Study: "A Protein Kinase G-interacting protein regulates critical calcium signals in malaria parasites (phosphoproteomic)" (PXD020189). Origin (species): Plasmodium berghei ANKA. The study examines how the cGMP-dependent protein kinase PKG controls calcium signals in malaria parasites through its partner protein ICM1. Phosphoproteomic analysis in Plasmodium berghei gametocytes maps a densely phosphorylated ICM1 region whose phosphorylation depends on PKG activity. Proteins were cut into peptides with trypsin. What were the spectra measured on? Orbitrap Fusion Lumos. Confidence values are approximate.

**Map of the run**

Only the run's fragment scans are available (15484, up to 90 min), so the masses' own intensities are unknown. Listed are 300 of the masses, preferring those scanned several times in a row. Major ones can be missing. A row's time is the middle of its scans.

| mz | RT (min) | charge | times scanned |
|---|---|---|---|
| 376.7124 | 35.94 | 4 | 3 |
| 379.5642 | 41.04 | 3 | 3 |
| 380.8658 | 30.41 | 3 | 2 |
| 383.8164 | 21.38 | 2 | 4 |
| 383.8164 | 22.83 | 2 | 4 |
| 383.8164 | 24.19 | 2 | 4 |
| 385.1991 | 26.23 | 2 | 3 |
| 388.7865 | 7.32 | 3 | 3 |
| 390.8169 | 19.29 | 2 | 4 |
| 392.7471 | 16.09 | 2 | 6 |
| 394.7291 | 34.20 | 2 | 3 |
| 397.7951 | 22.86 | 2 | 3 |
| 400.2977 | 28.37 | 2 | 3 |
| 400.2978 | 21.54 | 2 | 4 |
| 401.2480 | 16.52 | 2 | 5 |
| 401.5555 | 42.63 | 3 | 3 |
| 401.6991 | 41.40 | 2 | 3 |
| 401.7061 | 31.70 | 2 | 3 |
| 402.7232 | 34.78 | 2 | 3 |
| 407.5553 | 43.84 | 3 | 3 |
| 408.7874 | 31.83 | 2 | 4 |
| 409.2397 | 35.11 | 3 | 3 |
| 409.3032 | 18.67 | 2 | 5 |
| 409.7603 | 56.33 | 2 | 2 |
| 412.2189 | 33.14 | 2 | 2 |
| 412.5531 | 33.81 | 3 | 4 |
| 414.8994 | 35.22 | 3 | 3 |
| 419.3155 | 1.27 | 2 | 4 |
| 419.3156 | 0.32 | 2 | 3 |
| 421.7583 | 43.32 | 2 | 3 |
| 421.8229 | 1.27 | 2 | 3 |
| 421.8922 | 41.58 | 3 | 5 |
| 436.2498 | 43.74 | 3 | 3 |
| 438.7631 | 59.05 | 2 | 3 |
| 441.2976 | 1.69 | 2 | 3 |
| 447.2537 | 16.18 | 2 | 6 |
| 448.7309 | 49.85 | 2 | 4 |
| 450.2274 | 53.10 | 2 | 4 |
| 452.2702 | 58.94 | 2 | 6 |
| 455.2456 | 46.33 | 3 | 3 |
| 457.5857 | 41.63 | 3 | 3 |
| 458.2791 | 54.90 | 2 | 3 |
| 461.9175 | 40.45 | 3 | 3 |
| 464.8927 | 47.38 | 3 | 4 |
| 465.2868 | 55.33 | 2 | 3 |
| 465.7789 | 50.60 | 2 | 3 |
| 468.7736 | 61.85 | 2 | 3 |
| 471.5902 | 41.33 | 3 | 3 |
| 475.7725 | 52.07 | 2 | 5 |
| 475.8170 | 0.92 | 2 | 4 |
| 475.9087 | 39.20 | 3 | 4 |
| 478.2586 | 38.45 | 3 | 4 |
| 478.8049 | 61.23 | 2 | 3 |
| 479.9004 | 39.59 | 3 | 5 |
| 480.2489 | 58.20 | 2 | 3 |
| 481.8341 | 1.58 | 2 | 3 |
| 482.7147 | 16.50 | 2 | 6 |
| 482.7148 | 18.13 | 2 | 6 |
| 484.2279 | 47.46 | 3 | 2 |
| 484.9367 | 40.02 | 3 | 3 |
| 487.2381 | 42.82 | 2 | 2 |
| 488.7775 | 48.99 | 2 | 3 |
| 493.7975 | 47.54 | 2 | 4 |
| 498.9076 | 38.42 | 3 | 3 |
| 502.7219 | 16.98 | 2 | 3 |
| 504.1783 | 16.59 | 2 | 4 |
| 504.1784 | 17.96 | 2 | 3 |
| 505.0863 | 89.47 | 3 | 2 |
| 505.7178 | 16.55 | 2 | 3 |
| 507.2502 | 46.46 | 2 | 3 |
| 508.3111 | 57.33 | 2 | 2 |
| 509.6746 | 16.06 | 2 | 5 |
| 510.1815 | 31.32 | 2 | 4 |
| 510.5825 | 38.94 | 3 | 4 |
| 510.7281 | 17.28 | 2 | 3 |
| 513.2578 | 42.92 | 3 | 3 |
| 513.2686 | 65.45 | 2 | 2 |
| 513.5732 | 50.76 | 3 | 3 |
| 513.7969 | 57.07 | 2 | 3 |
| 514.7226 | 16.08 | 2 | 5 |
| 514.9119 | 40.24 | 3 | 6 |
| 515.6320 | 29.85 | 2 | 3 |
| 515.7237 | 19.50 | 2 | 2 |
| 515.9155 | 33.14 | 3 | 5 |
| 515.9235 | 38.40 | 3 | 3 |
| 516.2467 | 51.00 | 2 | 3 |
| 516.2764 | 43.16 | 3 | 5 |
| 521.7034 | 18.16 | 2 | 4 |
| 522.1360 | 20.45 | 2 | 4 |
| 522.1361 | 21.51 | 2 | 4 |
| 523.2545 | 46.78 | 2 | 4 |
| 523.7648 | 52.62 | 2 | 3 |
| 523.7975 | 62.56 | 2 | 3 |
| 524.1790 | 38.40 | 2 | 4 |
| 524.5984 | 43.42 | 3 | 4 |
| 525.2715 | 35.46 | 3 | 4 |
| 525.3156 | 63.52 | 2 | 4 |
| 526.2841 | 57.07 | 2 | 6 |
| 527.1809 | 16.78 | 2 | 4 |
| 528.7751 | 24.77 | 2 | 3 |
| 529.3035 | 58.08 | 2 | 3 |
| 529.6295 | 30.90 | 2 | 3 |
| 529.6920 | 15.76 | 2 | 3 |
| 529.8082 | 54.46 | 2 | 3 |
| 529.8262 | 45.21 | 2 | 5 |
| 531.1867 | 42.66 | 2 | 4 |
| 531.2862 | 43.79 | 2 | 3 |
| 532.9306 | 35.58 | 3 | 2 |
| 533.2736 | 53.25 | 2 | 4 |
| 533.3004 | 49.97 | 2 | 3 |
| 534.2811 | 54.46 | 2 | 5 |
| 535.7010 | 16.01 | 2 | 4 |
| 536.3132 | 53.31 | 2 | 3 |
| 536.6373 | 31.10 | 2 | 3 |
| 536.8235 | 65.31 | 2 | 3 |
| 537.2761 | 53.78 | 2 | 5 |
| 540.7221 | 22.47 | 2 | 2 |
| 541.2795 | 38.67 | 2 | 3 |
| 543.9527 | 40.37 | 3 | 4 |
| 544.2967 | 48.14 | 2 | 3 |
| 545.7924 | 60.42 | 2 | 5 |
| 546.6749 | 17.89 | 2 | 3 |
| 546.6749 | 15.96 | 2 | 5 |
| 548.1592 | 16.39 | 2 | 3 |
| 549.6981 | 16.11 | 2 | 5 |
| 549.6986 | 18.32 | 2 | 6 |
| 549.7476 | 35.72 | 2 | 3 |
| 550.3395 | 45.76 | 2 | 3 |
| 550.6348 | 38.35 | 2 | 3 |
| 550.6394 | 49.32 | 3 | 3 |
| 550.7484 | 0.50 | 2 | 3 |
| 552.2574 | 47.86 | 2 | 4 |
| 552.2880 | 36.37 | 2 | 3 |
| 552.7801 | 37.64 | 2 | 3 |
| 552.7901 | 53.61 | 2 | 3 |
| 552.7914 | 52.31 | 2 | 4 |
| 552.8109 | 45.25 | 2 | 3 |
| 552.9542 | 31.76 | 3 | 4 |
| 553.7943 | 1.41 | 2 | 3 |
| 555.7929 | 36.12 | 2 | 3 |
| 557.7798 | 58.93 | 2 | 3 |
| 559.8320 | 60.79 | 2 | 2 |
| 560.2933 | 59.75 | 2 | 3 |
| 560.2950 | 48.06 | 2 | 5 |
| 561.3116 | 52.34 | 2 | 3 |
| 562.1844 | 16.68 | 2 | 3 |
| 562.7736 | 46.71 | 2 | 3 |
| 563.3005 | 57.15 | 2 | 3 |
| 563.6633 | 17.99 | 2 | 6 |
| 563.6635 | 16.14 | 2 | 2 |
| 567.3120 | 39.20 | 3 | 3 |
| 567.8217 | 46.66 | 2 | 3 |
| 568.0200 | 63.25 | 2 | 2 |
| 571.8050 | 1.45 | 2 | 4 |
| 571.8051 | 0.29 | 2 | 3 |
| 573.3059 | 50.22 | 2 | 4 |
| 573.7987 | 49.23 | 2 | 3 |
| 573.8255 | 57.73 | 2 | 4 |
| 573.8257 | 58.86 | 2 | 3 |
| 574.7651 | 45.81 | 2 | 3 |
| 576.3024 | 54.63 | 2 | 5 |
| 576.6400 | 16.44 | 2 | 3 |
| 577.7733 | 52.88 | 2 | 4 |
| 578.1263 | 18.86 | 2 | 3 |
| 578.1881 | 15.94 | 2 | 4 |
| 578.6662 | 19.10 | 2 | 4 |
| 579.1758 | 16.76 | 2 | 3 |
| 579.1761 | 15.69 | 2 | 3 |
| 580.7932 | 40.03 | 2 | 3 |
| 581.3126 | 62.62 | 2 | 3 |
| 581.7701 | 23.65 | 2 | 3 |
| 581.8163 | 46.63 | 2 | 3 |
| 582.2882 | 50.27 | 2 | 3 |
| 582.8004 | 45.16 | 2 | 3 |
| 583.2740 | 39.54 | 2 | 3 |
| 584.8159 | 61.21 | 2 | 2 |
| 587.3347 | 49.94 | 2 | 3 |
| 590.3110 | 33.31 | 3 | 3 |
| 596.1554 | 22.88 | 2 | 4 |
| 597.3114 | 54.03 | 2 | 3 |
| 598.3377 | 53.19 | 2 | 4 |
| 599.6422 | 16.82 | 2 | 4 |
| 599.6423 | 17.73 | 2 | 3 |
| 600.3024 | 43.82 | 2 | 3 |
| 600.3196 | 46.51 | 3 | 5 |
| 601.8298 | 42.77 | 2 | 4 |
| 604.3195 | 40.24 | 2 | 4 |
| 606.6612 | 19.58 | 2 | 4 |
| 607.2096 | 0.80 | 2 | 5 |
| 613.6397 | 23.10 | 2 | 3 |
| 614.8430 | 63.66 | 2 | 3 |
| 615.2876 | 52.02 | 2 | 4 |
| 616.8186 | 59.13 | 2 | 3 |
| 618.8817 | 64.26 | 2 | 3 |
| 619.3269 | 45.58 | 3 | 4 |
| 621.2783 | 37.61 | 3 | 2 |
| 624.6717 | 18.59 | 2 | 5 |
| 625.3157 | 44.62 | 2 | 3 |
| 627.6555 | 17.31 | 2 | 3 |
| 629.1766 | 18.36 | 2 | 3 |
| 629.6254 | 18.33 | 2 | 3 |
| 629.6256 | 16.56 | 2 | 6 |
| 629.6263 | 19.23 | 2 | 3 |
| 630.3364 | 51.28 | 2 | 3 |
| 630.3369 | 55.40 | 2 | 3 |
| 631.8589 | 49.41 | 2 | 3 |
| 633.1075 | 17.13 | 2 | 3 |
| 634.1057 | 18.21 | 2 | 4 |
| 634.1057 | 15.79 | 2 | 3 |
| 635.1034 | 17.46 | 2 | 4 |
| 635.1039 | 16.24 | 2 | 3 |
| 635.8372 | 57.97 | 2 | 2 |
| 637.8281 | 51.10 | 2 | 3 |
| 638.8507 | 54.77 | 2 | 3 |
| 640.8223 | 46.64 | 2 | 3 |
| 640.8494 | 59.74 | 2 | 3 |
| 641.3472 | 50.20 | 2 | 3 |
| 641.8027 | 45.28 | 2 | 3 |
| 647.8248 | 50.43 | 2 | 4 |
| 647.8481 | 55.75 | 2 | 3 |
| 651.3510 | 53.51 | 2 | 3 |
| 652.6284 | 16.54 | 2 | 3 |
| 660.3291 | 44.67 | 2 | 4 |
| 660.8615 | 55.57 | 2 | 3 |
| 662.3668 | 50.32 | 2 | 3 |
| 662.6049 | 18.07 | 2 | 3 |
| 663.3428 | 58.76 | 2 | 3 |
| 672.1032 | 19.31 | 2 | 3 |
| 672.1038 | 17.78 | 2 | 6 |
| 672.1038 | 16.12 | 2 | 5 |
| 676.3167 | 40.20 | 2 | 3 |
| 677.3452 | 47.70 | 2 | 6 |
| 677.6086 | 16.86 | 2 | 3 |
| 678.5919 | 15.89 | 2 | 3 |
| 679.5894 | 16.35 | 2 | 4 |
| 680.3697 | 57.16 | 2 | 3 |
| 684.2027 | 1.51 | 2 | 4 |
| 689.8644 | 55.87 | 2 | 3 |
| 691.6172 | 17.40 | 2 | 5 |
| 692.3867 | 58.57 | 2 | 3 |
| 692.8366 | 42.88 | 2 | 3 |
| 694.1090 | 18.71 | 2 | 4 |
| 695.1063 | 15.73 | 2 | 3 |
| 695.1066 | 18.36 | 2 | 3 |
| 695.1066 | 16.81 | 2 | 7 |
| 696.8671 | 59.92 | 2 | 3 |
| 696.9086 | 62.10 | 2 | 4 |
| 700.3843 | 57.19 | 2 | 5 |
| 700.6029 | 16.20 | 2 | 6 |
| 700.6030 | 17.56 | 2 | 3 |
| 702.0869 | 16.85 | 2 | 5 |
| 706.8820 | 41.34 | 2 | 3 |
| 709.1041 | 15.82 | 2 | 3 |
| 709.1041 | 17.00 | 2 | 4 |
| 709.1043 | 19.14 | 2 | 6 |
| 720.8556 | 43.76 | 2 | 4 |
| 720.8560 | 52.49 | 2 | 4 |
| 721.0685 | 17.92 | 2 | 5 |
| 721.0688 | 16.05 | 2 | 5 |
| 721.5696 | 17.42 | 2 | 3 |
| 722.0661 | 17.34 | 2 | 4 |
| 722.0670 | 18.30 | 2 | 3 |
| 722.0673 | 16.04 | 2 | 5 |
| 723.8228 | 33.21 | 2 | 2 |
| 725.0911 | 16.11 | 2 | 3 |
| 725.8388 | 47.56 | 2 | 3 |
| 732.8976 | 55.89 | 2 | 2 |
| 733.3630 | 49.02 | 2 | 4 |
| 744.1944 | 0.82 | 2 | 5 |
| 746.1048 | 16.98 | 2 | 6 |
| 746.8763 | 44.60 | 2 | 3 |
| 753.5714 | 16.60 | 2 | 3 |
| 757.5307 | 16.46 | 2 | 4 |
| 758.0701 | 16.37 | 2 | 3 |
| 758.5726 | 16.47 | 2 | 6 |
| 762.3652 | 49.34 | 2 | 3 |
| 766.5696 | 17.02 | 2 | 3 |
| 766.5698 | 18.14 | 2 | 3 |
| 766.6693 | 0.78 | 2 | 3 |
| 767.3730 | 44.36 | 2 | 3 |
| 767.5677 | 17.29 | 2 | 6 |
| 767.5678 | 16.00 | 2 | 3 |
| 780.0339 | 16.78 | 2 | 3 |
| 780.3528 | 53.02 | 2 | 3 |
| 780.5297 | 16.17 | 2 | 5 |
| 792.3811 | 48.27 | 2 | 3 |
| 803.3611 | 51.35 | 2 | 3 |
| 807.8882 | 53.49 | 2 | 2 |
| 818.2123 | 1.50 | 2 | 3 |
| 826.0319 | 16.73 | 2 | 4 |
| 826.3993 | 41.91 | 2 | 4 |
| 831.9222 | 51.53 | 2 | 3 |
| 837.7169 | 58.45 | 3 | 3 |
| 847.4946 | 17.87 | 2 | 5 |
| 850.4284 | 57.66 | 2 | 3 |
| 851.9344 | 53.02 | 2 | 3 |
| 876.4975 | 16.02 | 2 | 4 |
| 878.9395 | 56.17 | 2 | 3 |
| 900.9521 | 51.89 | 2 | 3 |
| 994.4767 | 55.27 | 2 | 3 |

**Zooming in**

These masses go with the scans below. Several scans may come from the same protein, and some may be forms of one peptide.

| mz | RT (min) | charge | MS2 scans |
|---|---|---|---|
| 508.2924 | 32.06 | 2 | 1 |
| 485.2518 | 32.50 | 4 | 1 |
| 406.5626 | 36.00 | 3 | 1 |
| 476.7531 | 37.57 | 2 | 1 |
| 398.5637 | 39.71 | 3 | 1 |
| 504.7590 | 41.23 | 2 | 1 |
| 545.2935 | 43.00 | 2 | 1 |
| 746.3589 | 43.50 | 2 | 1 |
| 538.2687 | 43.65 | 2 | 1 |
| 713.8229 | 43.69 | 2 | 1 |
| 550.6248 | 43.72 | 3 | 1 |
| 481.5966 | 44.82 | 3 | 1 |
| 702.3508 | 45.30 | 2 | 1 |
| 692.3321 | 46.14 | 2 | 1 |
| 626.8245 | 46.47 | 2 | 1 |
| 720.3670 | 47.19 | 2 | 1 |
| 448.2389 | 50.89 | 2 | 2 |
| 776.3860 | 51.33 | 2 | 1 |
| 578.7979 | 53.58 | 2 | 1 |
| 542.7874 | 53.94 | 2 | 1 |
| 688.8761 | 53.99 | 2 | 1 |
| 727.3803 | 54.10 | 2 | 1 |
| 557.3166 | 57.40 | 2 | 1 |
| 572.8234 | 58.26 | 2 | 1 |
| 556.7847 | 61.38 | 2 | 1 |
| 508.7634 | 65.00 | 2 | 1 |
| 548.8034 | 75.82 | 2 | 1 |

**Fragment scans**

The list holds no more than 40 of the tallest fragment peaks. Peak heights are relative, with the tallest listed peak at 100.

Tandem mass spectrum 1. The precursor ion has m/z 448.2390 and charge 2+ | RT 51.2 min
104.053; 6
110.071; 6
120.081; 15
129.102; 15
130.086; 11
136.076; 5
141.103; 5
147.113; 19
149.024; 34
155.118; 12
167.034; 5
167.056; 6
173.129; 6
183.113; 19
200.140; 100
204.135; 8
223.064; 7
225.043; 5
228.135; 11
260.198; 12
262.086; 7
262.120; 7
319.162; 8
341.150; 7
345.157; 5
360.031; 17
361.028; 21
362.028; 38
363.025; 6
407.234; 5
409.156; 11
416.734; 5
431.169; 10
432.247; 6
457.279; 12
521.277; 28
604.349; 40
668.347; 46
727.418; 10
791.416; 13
Fragment matches: 147.113 -> y1, 260.198 -> y2, 407.234 -> y3, 521.277 -> y4, 668.347 -> y5, 228.135 -> b2, 129.102 -> y1-H2O, 130.086 -> y1-NH3, 457.279 -> y4-CH4SO, 604.349 -> y5-CH4SO, 200.140 -> a2, 262.086 -> int. NM[+15.9949], 262.120 -> int. FN, 409.156 -> int. FNM[+15.9949], 104.053 -> imm M, 120.081 -> imm F
Top candidate: NLFNM[+15.9949]IK
Confidence: confident, 99%
Could also be: none

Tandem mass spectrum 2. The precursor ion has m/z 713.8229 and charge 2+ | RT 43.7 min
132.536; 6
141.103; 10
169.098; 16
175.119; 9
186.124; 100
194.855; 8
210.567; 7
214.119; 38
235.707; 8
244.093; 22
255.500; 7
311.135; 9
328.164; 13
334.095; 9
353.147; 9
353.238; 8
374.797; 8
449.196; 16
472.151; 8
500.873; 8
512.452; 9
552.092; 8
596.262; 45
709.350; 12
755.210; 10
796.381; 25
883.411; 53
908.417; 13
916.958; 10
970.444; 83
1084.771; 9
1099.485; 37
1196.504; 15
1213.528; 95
Fragment matches: 175.119 -> y1, 449.196 -> y3, 596.262 -> y4, 709.350 -> y5, 796.381 -> y6, 883.411 -> y7, 970.444 -> y8, 1099.485 -> y9, 1213.528 -> y10, 214.119 -> b2, 328.164 -> b3, 1196.504 -> y10-NH3, 311.135 -> b3-NH3, 186.124 -> a2, 244.093 -> int. NE
Top candidate: NVNESSSIFC[+57.0215]NR
Confidence: confident, 99%
Could also be: none

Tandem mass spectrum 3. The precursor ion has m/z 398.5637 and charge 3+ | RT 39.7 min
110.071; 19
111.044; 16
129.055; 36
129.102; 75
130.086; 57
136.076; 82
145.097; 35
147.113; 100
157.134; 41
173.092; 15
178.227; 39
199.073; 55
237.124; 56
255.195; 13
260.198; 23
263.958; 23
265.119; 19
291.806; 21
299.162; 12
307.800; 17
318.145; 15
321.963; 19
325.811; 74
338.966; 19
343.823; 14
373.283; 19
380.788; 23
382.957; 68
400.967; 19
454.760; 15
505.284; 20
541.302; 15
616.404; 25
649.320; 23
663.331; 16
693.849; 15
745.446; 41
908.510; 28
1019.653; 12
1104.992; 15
Fragment matches: 147.113 -> y1, 260.198 -> y2, 373.283 -> y3, 616.404 -> y5, 745.446 -> y6, 908.510 -> y7, 454.760 -> y7++, 505.284 -> y8++, 129.102 -> y1-H2O, 130.086 -> y1-NH3, 157.134 -> a2, 136.076 -> imm Y
Top candidate: IATYEKDIIK
Confidence: confident, 99%
Could also be: none

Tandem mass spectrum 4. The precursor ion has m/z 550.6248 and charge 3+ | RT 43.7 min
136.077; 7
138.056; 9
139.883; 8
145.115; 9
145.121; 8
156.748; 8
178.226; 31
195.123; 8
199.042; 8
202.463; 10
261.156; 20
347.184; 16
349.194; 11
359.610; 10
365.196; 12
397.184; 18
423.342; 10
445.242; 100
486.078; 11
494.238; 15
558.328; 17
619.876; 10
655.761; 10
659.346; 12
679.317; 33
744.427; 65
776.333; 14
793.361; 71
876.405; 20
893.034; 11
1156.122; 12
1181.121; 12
Fragment matches: 261.156 -> y2, 445.242 -> y4, 558.328 -> y5, 744.427 -> y7, 365.196 -> b3, 494.238 -> b4, 679.317 -> b6, 793.361 -> b7, 397.184 -> b7++, 347.184 -> b3-H2O, 776.333 -> b7-NH3
Top candidate: HNIEANNISVIPSNK
Confidence: confident, 99%
Could also be: none

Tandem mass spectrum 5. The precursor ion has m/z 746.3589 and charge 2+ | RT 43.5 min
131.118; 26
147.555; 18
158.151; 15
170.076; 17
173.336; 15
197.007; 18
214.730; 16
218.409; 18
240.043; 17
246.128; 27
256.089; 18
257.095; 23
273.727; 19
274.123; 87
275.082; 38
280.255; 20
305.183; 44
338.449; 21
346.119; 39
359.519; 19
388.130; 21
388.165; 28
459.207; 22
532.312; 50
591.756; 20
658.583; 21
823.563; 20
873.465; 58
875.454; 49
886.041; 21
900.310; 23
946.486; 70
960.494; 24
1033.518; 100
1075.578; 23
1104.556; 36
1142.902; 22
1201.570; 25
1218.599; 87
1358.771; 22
Fragment matches: 305.183 -> y3, 532.312 -> y5, 875.454 -> y8, 946.486 -> y9, 1033.518 -> y10, 1104.556 -> y11, 1218.599 -> y12, 274.123 -> b2, 388.165 -> b3, 459.207 -> b4, 1201.570 -> y12-NH3, 246.128 -> a2, 275.082 -> int. C[+57.0215]N, 346.119 -> int. C[+57.0215]NA
Top candidate: IC[+57.0215]NASADDINLGTK
Confidence: confident, 99%
Could also be: none

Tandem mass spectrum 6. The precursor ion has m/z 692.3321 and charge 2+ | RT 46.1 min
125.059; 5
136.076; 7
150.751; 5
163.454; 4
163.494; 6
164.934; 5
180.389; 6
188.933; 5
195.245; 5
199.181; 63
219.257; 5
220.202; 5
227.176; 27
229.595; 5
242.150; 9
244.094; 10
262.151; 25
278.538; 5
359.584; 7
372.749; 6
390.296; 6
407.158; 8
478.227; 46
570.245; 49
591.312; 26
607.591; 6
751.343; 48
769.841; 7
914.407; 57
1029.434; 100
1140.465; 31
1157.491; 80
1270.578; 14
Fragment matches: 262.151 -> y2, 478.227 -> y4, 591.312 -> y5, 751.343 -> y6, 914.407 -> y7, 1029.434 -> y8, 1157.491 -> y9, 1270.578 -> y10, 227.176 -> b2, 1140.465 -> y9-NH3, 570.245 -> y9-H2O++, 199.181 -> a2, 242.150 -> int. LQ, 244.094 -> int. QD, 407.158 -> int. QDY, 136.076 -> imm Y
Top candidate: ILQDYC[+57.0215]ISESR
Confidence: confident, 99%
Could also be: none

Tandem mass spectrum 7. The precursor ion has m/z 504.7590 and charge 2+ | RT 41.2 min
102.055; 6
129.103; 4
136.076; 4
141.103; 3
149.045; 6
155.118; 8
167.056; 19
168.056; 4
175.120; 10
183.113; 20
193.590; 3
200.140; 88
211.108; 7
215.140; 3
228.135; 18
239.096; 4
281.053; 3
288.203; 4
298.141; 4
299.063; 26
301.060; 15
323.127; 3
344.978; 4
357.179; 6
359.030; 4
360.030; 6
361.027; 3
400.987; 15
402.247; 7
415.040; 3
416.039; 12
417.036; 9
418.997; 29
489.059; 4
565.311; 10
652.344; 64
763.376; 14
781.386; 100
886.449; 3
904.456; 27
Fragment matches: 175.120 -> y1, 288.203 -> y2, 402.247 -> y3, 565.311 -> y4, 652.344 -> y5, 781.386 -> y6, 228.135 -> b2, 357.179 -> b3, 763.376 -> y6-H2O, 211.108 -> b2-NH3, 200.140 -> a2, 102.055 -> imm E, 136.076 -> imm Y
Top candidate: NLESYNIR
Confidence: confident, 99%
Could also be: none

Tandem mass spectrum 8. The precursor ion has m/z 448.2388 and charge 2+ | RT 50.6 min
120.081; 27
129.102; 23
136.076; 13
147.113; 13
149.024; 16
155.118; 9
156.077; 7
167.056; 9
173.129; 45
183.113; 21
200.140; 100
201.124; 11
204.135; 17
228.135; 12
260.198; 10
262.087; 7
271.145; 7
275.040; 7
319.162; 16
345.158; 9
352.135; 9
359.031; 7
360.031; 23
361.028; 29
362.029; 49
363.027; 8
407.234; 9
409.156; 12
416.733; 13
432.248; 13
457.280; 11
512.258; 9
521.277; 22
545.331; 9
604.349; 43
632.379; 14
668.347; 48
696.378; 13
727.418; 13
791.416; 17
Same precursor as scan 1. Shared peaks include scan 1's b2, y1, y2, y3, y4 and y5.
Fragment matches: 147.113 -> y1, 260.198 -> y2, 407.234 -> y3, 521.277 -> y4, 668.347 -> y5, 228.135 -> b2, 129.102 -> y1-H2O, 457.280 -> y4-CH4SO, 604.349 -> y5-CH4SO, 200.140 -> a2, 409.156 -> int. FNM[+15.9949], 120.081 -> imm F
Top candidate: NLFNM[+15.9949]IK
Confidence: confident, 99%
Could also be: none

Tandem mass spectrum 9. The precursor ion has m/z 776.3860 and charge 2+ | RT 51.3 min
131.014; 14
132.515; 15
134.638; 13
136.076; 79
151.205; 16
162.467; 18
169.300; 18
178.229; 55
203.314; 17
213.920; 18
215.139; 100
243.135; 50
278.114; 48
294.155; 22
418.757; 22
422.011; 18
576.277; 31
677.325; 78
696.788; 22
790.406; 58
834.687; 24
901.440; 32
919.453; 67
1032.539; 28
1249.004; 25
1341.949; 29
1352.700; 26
Fragment matches: 576.277 -> y5, 677.325 -> y6, 790.406 -> y7, 919.453 -> y8, 1032.539 -> y9, 243.135 -> b2, 901.440 -> y8-H2O, 215.139 -> a2, 278.114 -> int. YN, 136.076 -> imm Y
Top candidate: EIYNLEITNNNSK
Confidence: confident, 99%
Could also be: none

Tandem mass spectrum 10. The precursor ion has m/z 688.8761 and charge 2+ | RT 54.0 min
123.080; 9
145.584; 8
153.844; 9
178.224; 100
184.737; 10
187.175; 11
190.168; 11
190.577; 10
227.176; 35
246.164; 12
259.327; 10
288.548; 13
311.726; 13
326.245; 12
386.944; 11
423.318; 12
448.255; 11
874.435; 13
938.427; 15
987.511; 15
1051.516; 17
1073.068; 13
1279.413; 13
Fragment matches: 938.427 -> y9, 1051.516 -> y10, 227.176 -> b2, 326.245 -> b3, 987.511 -> y10-CH4SO
Top candidate: LLVIGVSM[+15.9949]ASENK
Confidence: probable, 90%
Could also be: none

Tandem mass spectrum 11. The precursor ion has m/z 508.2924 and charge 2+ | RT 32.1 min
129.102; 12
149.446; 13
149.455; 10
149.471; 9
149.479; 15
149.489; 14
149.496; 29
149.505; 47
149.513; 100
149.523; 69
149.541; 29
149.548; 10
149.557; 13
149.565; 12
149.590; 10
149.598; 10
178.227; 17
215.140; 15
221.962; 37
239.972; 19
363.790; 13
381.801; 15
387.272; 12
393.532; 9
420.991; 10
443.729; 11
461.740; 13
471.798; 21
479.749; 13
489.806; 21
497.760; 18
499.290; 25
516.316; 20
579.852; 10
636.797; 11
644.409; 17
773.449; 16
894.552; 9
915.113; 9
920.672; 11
Fragment matches: 387.272 -> y3, 516.316 -> y4, 644.409 -> y5, 773.449 -> y6, 215.140 -> a2, 499.290 -> precursor-H2O++
Top candidate: ELEKEVIR
Confidence: probable, 85%
Could also be: anything else (unlikely, 15%)

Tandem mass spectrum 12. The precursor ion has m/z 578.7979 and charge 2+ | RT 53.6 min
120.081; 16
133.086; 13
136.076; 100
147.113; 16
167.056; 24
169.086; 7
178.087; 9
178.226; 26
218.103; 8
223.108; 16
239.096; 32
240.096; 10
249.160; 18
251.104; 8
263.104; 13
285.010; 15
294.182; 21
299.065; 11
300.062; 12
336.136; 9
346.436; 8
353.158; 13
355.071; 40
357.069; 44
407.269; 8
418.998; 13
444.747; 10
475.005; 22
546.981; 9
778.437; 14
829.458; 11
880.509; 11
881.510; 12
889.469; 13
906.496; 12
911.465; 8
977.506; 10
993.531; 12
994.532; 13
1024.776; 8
Fragment matches: 147.113 -> y1, 294.182 -> y2, 407.269 -> y3, 778.437 -> y6, 906.496 -> y7, 993.531 -> y8, 251.104 -> b2, 889.469 -> y7-NH3, 444.747 -> y7-H2O++, 223.108 -> a2, 120.081 -> imm F, 136.076 -> imm Y, 994.532 -> y8 13C
Top candidate: YSQEELIFK
Confidence: confident, 99%
Could also be: none

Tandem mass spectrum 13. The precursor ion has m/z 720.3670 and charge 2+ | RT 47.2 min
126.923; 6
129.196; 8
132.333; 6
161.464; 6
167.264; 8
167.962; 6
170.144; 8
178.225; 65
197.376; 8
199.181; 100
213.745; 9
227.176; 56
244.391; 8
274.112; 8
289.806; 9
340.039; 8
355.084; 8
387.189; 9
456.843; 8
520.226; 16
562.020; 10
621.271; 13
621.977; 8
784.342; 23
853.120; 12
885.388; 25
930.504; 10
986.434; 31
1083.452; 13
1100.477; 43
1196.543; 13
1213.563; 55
Fragment matches: 520.226 -> y4, 621.271 -> y5, 784.342 -> y6, 885.388 -> y7, 986.434 -> y8, 1100.477 -> y9, 1213.563 -> y10, 227.176 -> b2, 387.189 -> y3-H2O, 1083.452 -> y9-NH3, 1196.543 -> y10-NH3, 199.181 -> a2
Top candidate: IIINTTYTDEEK
Confidence: confident, 99%
Could also be: none

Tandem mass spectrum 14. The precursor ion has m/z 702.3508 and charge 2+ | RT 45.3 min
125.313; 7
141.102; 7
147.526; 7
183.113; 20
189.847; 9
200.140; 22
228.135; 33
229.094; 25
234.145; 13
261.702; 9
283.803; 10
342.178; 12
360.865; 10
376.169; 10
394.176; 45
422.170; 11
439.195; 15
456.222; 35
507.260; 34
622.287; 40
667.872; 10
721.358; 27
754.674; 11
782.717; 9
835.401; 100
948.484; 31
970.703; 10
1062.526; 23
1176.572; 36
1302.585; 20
Fragment matches: 234.145 -> y2, 394.176 -> y3, 507.260 -> y4, 622.287 -> y5, 721.358 -> y6, 835.401 -> y7, 948.484 -> y8, 1062.526 -> y9, 1176.572 -> y10, 228.135 -> b2, 342.178 -> b3, 456.222 -> b4, 376.169 -> y3-H2O, 439.195 -> b4-NH3, 200.140 -> a2, 229.094 -> int. NN
Top candidate: INNNINVDIC[+57.0215]SK
Confidence: confident, 99%
Could also be: none

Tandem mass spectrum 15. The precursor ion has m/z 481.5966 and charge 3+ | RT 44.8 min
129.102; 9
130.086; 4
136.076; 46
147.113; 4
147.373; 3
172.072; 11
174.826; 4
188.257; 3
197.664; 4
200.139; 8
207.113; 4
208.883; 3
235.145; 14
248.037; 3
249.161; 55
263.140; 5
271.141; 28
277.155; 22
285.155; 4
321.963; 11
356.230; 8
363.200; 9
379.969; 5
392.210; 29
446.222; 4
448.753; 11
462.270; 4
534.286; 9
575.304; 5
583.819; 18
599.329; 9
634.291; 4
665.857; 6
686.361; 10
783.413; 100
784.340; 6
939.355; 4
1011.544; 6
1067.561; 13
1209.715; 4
Fragment matches: 363.200 -> y3, 462.270 -> y4, 599.329 -> y5, 686.361 -> y6, 783.413 -> y7, 392.210 -> y7++, 448.753 -> y8++, 1067.561 -> y10, 534.286 -> y10++, 583.819 -> y11++, 277.155 -> b2, 575.304 -> y11-NH3++, 249.161 -> a2, 172.072 -> int. GN, 235.145 -> int. YV-CO, 263.140 -> int. YV, 271.141 -> int. VGN, 285.155 -> int. GNL, 136.076 -> imm Y
Top candidate: IYVGNLPSHVTSR
Confidence: confident, 99%
Could also be: none

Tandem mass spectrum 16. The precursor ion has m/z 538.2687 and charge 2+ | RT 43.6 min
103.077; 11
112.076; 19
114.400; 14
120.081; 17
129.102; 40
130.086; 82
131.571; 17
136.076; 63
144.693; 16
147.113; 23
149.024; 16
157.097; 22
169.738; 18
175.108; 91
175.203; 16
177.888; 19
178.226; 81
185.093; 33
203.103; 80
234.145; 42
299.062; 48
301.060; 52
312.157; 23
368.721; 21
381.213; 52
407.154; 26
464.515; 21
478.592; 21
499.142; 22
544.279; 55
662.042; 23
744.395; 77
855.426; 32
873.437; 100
Fragment matches: 147.113 -> y1, 234.145 -> y2, 381.213 -> y3, 544.279 -> y4, 744.395 -> y6, 873.437 -> y7, 203.103 -> b2, 129.102 -> y1-H2O, 130.086 -> y1-NH3, 855.426 -> y7-H2O, 185.093 -> b2-H2O, 175.108 -> a2, 120.081 -> imm F, 136.076 -> imm Y
Top candidate: TTESIYFSK
Confidence: confident, 99%
Could also be: none

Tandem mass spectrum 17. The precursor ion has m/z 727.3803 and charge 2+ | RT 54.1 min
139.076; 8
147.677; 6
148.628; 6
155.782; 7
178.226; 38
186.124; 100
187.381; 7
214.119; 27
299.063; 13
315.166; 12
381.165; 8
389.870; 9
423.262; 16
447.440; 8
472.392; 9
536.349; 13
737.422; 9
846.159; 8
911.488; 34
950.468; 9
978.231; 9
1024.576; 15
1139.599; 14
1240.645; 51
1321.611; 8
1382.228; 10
Fragment matches: 423.262 -> y3, 536.349 -> y4, 737.422 -> y6, 911.488 -> y8, 1024.576 -> y9, 1139.599 -> y10, 1240.645 -> y11, 214.119 -> b2, 315.166 -> b3, 186.124 -> a2
Top candidate: NVTDLSSSNIYLK
Confidence: confident, 99%
Could also be: none

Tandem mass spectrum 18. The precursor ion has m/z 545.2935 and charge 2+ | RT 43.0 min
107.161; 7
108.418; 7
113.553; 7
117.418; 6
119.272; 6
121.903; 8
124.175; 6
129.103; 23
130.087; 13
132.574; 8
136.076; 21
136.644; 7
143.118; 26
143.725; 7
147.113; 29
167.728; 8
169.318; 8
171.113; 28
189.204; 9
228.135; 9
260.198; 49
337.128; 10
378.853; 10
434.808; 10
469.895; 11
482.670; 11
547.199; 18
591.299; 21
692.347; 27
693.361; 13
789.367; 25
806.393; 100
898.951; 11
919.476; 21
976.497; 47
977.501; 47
Fragment matches: 147.113 -> y1, 260.198 -> y2, 591.299 -> y5, 692.347 -> y6, 806.393 -> y7, 919.476 -> y8, 976.497 -> y9, 171.113 -> b2, 129.103 -> y1-H2O, 130.087 -> y1-NH3, 789.367 -> y7-NH3, 143.118 -> a2, 228.135 -> int. IN, 977.501 -> y9 13C
Top candidate: LGINTSEDIK
Confidence: confident, 99%
Could also be: none

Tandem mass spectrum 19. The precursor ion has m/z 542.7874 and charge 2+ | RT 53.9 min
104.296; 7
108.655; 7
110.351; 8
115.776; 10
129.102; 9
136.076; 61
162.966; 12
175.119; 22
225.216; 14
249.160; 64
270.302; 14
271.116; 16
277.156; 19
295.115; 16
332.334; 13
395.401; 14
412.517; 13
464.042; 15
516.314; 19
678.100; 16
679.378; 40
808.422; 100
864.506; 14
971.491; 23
Fragment matches: 175.119 -> y1, 516.314 -> y4, 679.378 -> y5, 808.422 -> y6, 971.491 -> y7, 277.156 -> b2, 249.160 -> a2, 136.076 -> imm Y
Top candidate: LYEYIIDR
Confidence: confident, 99%
Could also be: none

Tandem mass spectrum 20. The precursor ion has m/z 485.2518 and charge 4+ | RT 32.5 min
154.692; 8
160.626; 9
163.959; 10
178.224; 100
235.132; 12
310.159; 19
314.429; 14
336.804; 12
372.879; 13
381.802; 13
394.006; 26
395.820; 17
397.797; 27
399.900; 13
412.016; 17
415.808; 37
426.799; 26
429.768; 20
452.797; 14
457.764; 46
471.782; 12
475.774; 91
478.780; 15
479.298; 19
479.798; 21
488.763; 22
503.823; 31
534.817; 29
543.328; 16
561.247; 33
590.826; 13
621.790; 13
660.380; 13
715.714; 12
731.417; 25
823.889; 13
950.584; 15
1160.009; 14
Fragment matches: none made
Top candidate: no confident match

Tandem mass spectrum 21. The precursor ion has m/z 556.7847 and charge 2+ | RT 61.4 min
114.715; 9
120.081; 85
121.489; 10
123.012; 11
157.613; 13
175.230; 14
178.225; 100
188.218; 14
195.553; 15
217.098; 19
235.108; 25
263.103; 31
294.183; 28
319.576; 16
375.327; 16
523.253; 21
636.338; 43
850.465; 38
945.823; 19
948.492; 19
Fragment matches: 294.183 -> y2, 523.253 -> y4, 636.338 -> y5, 850.465 -> y7, 263.103 -> b2, 235.108 -> a2, 120.081 -> imm F
Top candidate: FDTIINDFK
Confidence: confident, 99%
Could also be: none

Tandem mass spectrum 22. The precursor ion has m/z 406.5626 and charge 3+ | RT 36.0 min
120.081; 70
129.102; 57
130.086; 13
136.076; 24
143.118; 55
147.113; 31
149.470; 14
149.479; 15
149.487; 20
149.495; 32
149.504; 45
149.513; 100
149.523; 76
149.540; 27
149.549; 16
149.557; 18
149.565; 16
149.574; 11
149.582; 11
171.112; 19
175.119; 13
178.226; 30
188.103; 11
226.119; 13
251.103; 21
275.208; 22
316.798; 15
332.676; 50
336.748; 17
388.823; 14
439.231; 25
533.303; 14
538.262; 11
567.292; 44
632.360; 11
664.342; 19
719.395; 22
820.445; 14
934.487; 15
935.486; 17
Relative to scan 18, this peptide measures about 128.09 Da heavier. Recurring here: that scan's b2 and y1. Shifted by that mass: that scan's y5 to 719.395 (y6 here), y6 to 820.445 (y7 here), y7 to 934.487 (y8 here).
Fragment matches: 147.113 -> y1, 275.208 -> y2, 632.360 -> y5, 719.395 -> y6, 820.445 -> y7, 934.487 -> y8, 171.112 -> b2, 129.102 -> y1-H2O, 130.086 -> y1-NH3, 143.118 -> a2, 935.486 -> y8 13C
Top candidate: LGINTSEDIKK
Confidence: confident, 99%
Could also be: none

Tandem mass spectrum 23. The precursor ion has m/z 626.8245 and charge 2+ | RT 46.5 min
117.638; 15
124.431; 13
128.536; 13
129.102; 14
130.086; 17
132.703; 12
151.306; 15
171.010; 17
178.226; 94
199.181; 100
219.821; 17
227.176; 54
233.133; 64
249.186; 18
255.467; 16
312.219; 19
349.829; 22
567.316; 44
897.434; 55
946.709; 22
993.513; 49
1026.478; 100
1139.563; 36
Fragment matches: 567.316 -> y5, 897.434 -> y8, 1026.478 -> y9, 1139.563 -> y10, 227.176 -> b2, 129.102 -> y1-H2O, 130.086 -> y1-NH3, 199.181 -> a2
Top candidate: LLETNDYGSLK
Confidence: probable, 90%
Could also be: none

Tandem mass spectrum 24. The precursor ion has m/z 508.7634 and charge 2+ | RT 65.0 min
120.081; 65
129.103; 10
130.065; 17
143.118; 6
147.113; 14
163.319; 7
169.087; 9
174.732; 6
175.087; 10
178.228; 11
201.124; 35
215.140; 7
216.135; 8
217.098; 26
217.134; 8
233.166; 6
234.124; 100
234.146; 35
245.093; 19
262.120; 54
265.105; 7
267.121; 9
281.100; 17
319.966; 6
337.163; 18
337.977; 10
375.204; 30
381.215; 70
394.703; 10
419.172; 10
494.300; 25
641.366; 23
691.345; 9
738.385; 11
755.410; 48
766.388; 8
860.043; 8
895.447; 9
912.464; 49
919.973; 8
Fragment matches: 147.113 -> y1, 234.146 -> y2, 381.215 -> y3, 494.300 -> y4, 641.366 -> y5, 755.410 -> y6, 262.120 -> b2, 129.103 -> y1-H2O, 216.135 -> y2-H2O, 738.385 -> y6-NH3, 245.093 -> b2-NH3, 234.124 -> a2, 375.204 -> int. NFI, 120.081 -> imm F
Top candidate: NFNFIFSK
Confidence: confident, 99%
Could also be: none

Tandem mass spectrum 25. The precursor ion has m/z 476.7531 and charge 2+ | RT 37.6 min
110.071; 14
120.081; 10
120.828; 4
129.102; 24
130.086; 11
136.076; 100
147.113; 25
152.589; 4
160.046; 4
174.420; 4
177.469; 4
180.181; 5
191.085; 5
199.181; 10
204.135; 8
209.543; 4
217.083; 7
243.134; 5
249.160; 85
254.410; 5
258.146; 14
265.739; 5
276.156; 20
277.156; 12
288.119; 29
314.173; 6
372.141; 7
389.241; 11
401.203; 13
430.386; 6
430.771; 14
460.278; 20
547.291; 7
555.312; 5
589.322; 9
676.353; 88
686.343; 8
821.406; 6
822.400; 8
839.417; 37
Fragment matches: 147.113 -> y1, 276.156 -> y2, 389.241 -> y3, 460.278 -> y4, 589.322 -> y5, 676.353 -> y6, 839.417 -> y7, 277.156 -> b2, 129.102 -> y1-H2O, 130.086 -> y1-NH3, 258.146 -> y2-H2O, 821.406 -> y7-H2O, 249.160 -> a2, 217.083 -> int. SE, 243.134 -> int. LE, 288.119 -> int. SEA, 314.173 -> int. EAL, 401.203 -> int. SEAL, 136.076 -> imm Y
Top candidate: LYSEALEK
Confidence: confident, 99%
Could also be: none

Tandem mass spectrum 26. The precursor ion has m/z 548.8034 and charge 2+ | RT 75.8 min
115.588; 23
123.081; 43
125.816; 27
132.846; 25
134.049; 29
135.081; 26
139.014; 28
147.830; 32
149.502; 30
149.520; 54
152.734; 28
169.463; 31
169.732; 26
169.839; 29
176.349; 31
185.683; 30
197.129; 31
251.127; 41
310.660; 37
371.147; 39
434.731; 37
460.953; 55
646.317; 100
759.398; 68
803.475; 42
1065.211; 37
Fragment matches: 646.317 -> y5, 759.398 -> y6, 197.129 -> a2
Top candidate: [-17.0265]-QLLLNDLER
Confidence: probable, 90%
Could also be: none

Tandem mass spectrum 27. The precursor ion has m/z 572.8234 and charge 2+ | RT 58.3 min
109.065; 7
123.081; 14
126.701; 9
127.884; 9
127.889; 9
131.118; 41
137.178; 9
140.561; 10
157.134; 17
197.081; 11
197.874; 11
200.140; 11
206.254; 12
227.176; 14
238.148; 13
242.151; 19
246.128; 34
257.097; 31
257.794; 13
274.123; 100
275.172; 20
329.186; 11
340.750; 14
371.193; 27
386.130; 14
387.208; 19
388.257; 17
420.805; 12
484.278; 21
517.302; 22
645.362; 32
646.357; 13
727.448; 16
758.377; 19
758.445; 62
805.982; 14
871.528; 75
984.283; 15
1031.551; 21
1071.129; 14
Fragment matches: 275.172 -> y2, 388.257 -> y3, 517.302 -> y4, 645.362 -> y5, 758.445 -> y6, 871.528 -> y7, 1031.551 -> y8, 274.123 -> b2, 387.208 -> b3, 246.128 -> a2, 227.176 -> int. IL, 242.151 -> int. LQ, 371.193 -> int. LQE, 484.278 -> int. ILQE
Top candidate: LC[+57.0215]ILQEIQK
Confidence: confident, 99%
Could also be: none

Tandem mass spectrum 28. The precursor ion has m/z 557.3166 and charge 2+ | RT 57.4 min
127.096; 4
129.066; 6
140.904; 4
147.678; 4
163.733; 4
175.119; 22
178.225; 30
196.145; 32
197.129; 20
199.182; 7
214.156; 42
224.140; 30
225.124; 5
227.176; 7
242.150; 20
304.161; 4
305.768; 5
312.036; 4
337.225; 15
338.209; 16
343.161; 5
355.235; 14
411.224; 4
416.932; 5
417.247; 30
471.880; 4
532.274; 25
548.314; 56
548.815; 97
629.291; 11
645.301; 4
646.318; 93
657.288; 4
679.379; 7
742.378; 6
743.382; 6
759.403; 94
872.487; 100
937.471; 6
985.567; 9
Fragment matches: 175.119 -> y1, 304.161 -> y2, 417.247 -> y3, 532.274 -> y4, 646.318 -> y5, 759.403 -> y6, 872.487 -> y7, 985.567 -> y8, 242.150 -> b2, 355.235 -> b3, 629.291 -> y5-NH3, 742.378 -> y6-NH3, 224.140 -> b2-H2O, 225.124 -> b2-NH3, 337.225 -> b3-H2O, 338.209 -> b3-NH3, 679.379 -> b6-H2O, 214.156 -> a2, 548.314 -> precursor-H2O++, 199.182 -> int. LL-CO, 227.176 -> int. LL, 343.161 -> int. LND
Top candidate: QLLLNDLER
Confidence: confident, 99%
Could also be: none

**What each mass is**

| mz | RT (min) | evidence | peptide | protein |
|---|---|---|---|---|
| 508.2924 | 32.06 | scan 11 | ELEKEVIR | J domain-containing protein (A0A509AJT1) |
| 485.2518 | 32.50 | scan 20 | unassigned | - |
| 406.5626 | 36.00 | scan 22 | LGINTSEDIKK | J domain-containing protein (A0A509AJT1) |
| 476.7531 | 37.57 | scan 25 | LYSEALEK | J domain-containing protein (A0A509AJT1) |
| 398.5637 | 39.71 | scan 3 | IATYEKDIIK | J domain-containing protein (A0A509AJT1) |
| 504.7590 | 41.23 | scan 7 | NLESYNIR | Kinesin, putative (A0A509AVN2) |
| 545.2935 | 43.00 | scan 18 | LGINTSEDIK | J domain-containing protein (A0A509AJT1) |
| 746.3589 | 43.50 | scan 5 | IC[+57.0215]NASADDINLGTK | Uncharacterized protein (A0A509APY4) |
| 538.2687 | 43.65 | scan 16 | TTESIYFSK | RNA-binding protein, putative (A0A509AVH1) |
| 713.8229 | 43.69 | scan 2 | NVNESSSIFC[+57.0215]NR | Kinesin, putative (A0A509AVN2) |
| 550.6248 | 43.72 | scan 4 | HNIEANNISVIPSNK | RNA-binding protein, putative (A0A509AVH1) |
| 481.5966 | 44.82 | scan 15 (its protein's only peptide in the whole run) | IYVGNLPSHVTSR | Serine/arginine-rich splicing factor 1, putative (A0A509AMJ5) (rests on one peptide) |
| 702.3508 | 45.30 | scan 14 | INNNINVDIC[+57.0215]SK | Kinesin, putative (A0A509AVN2) |
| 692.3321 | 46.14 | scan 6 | ILQDYC[+57.0215]ISESR | J domain-containing protein (A0A509AJT1) |
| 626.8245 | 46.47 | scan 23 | LLETNDYGSLK | Uncharacterized protein (A0A509APY4) |
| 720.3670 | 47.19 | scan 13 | IIINTTYTDEEK | Uncharacterized protein (A0A509APY4) |
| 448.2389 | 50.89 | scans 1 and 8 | NLFNM[+15.9949]IK | Kinesin, putative (A0A509AVN2) |
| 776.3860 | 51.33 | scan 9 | EIYNLEITNNNSK | J domain-containing protein (A0A509AJT1) |
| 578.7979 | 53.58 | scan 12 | YSQEELIFK | Uncharacterized protein (A0A509APY4) |
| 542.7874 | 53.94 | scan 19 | LYEYIIDR | Kinesin, putative (A0A509AVN2) |
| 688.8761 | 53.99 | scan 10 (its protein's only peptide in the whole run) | LLVIGVSM[+15.9949]ASENK | Circumsporozoite- and TRAP-related protein (A0A509AE84) (rests on one peptide) |
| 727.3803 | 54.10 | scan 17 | NVTDLSSSNIYLK | RNA-binding protein, putative (A0A509AVH1) |
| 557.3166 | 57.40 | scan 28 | QLLLNDLER | J domain-containing protein (A0A509AJT1) |
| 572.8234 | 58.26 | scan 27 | LC[+57.0215]ILQEIQK | J domain-containing protein (A0A509AJT1) |
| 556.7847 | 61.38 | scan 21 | FDTIINDFK | Uncharacterized protein (A0A509APY4) |
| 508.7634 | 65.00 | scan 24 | NFNFIFSK | J domain-containing protein (A0A509AJT1) |
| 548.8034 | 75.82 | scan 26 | [-17.0265]-QLLLNDLER | J domain-containing protein (A0A509AJT1) |

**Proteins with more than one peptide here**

- Scans 1, 2, 7, 8, 14 and 19: 5 peptides of Kinesin, putative (PBANKA_1458800, A0A509AVN2). These scans cover residues 1167-1174, 1213-1224, 1238-1249, 1318-1324 and 1362-1369 of its 1414 residues.
- Scans 3, 6, 9, 11, 18, 22, 24, 25, 26, 27 and 28: 10 peptides of J domain-containing protein (PBANKA_0906900, A0A509AJT1). These scans cover residues 651-663, 666-675, 911-921, 942-949, 1121-1128, 1175-1182, 1317-1327, 1341-1349 and 1556-1564 of its 2336 residues.
- Scans 4, 16 and 17: 3 peptides of RNA-binding protein, putative (PBANKA_1454800, A0A509AVH1). These scans cover residues 559-573, 697-705 and 1481-1493 of its 1854 residues.
- Scans 5, 12, 13, 21 and 23: 5 peptides of Uncharacterized protein (PBANKA_1138800, A0A509APY4). These scans cover residues 383-393, 583-594, 862-870, 981-989 and 1761-1774 of its 2038 residues.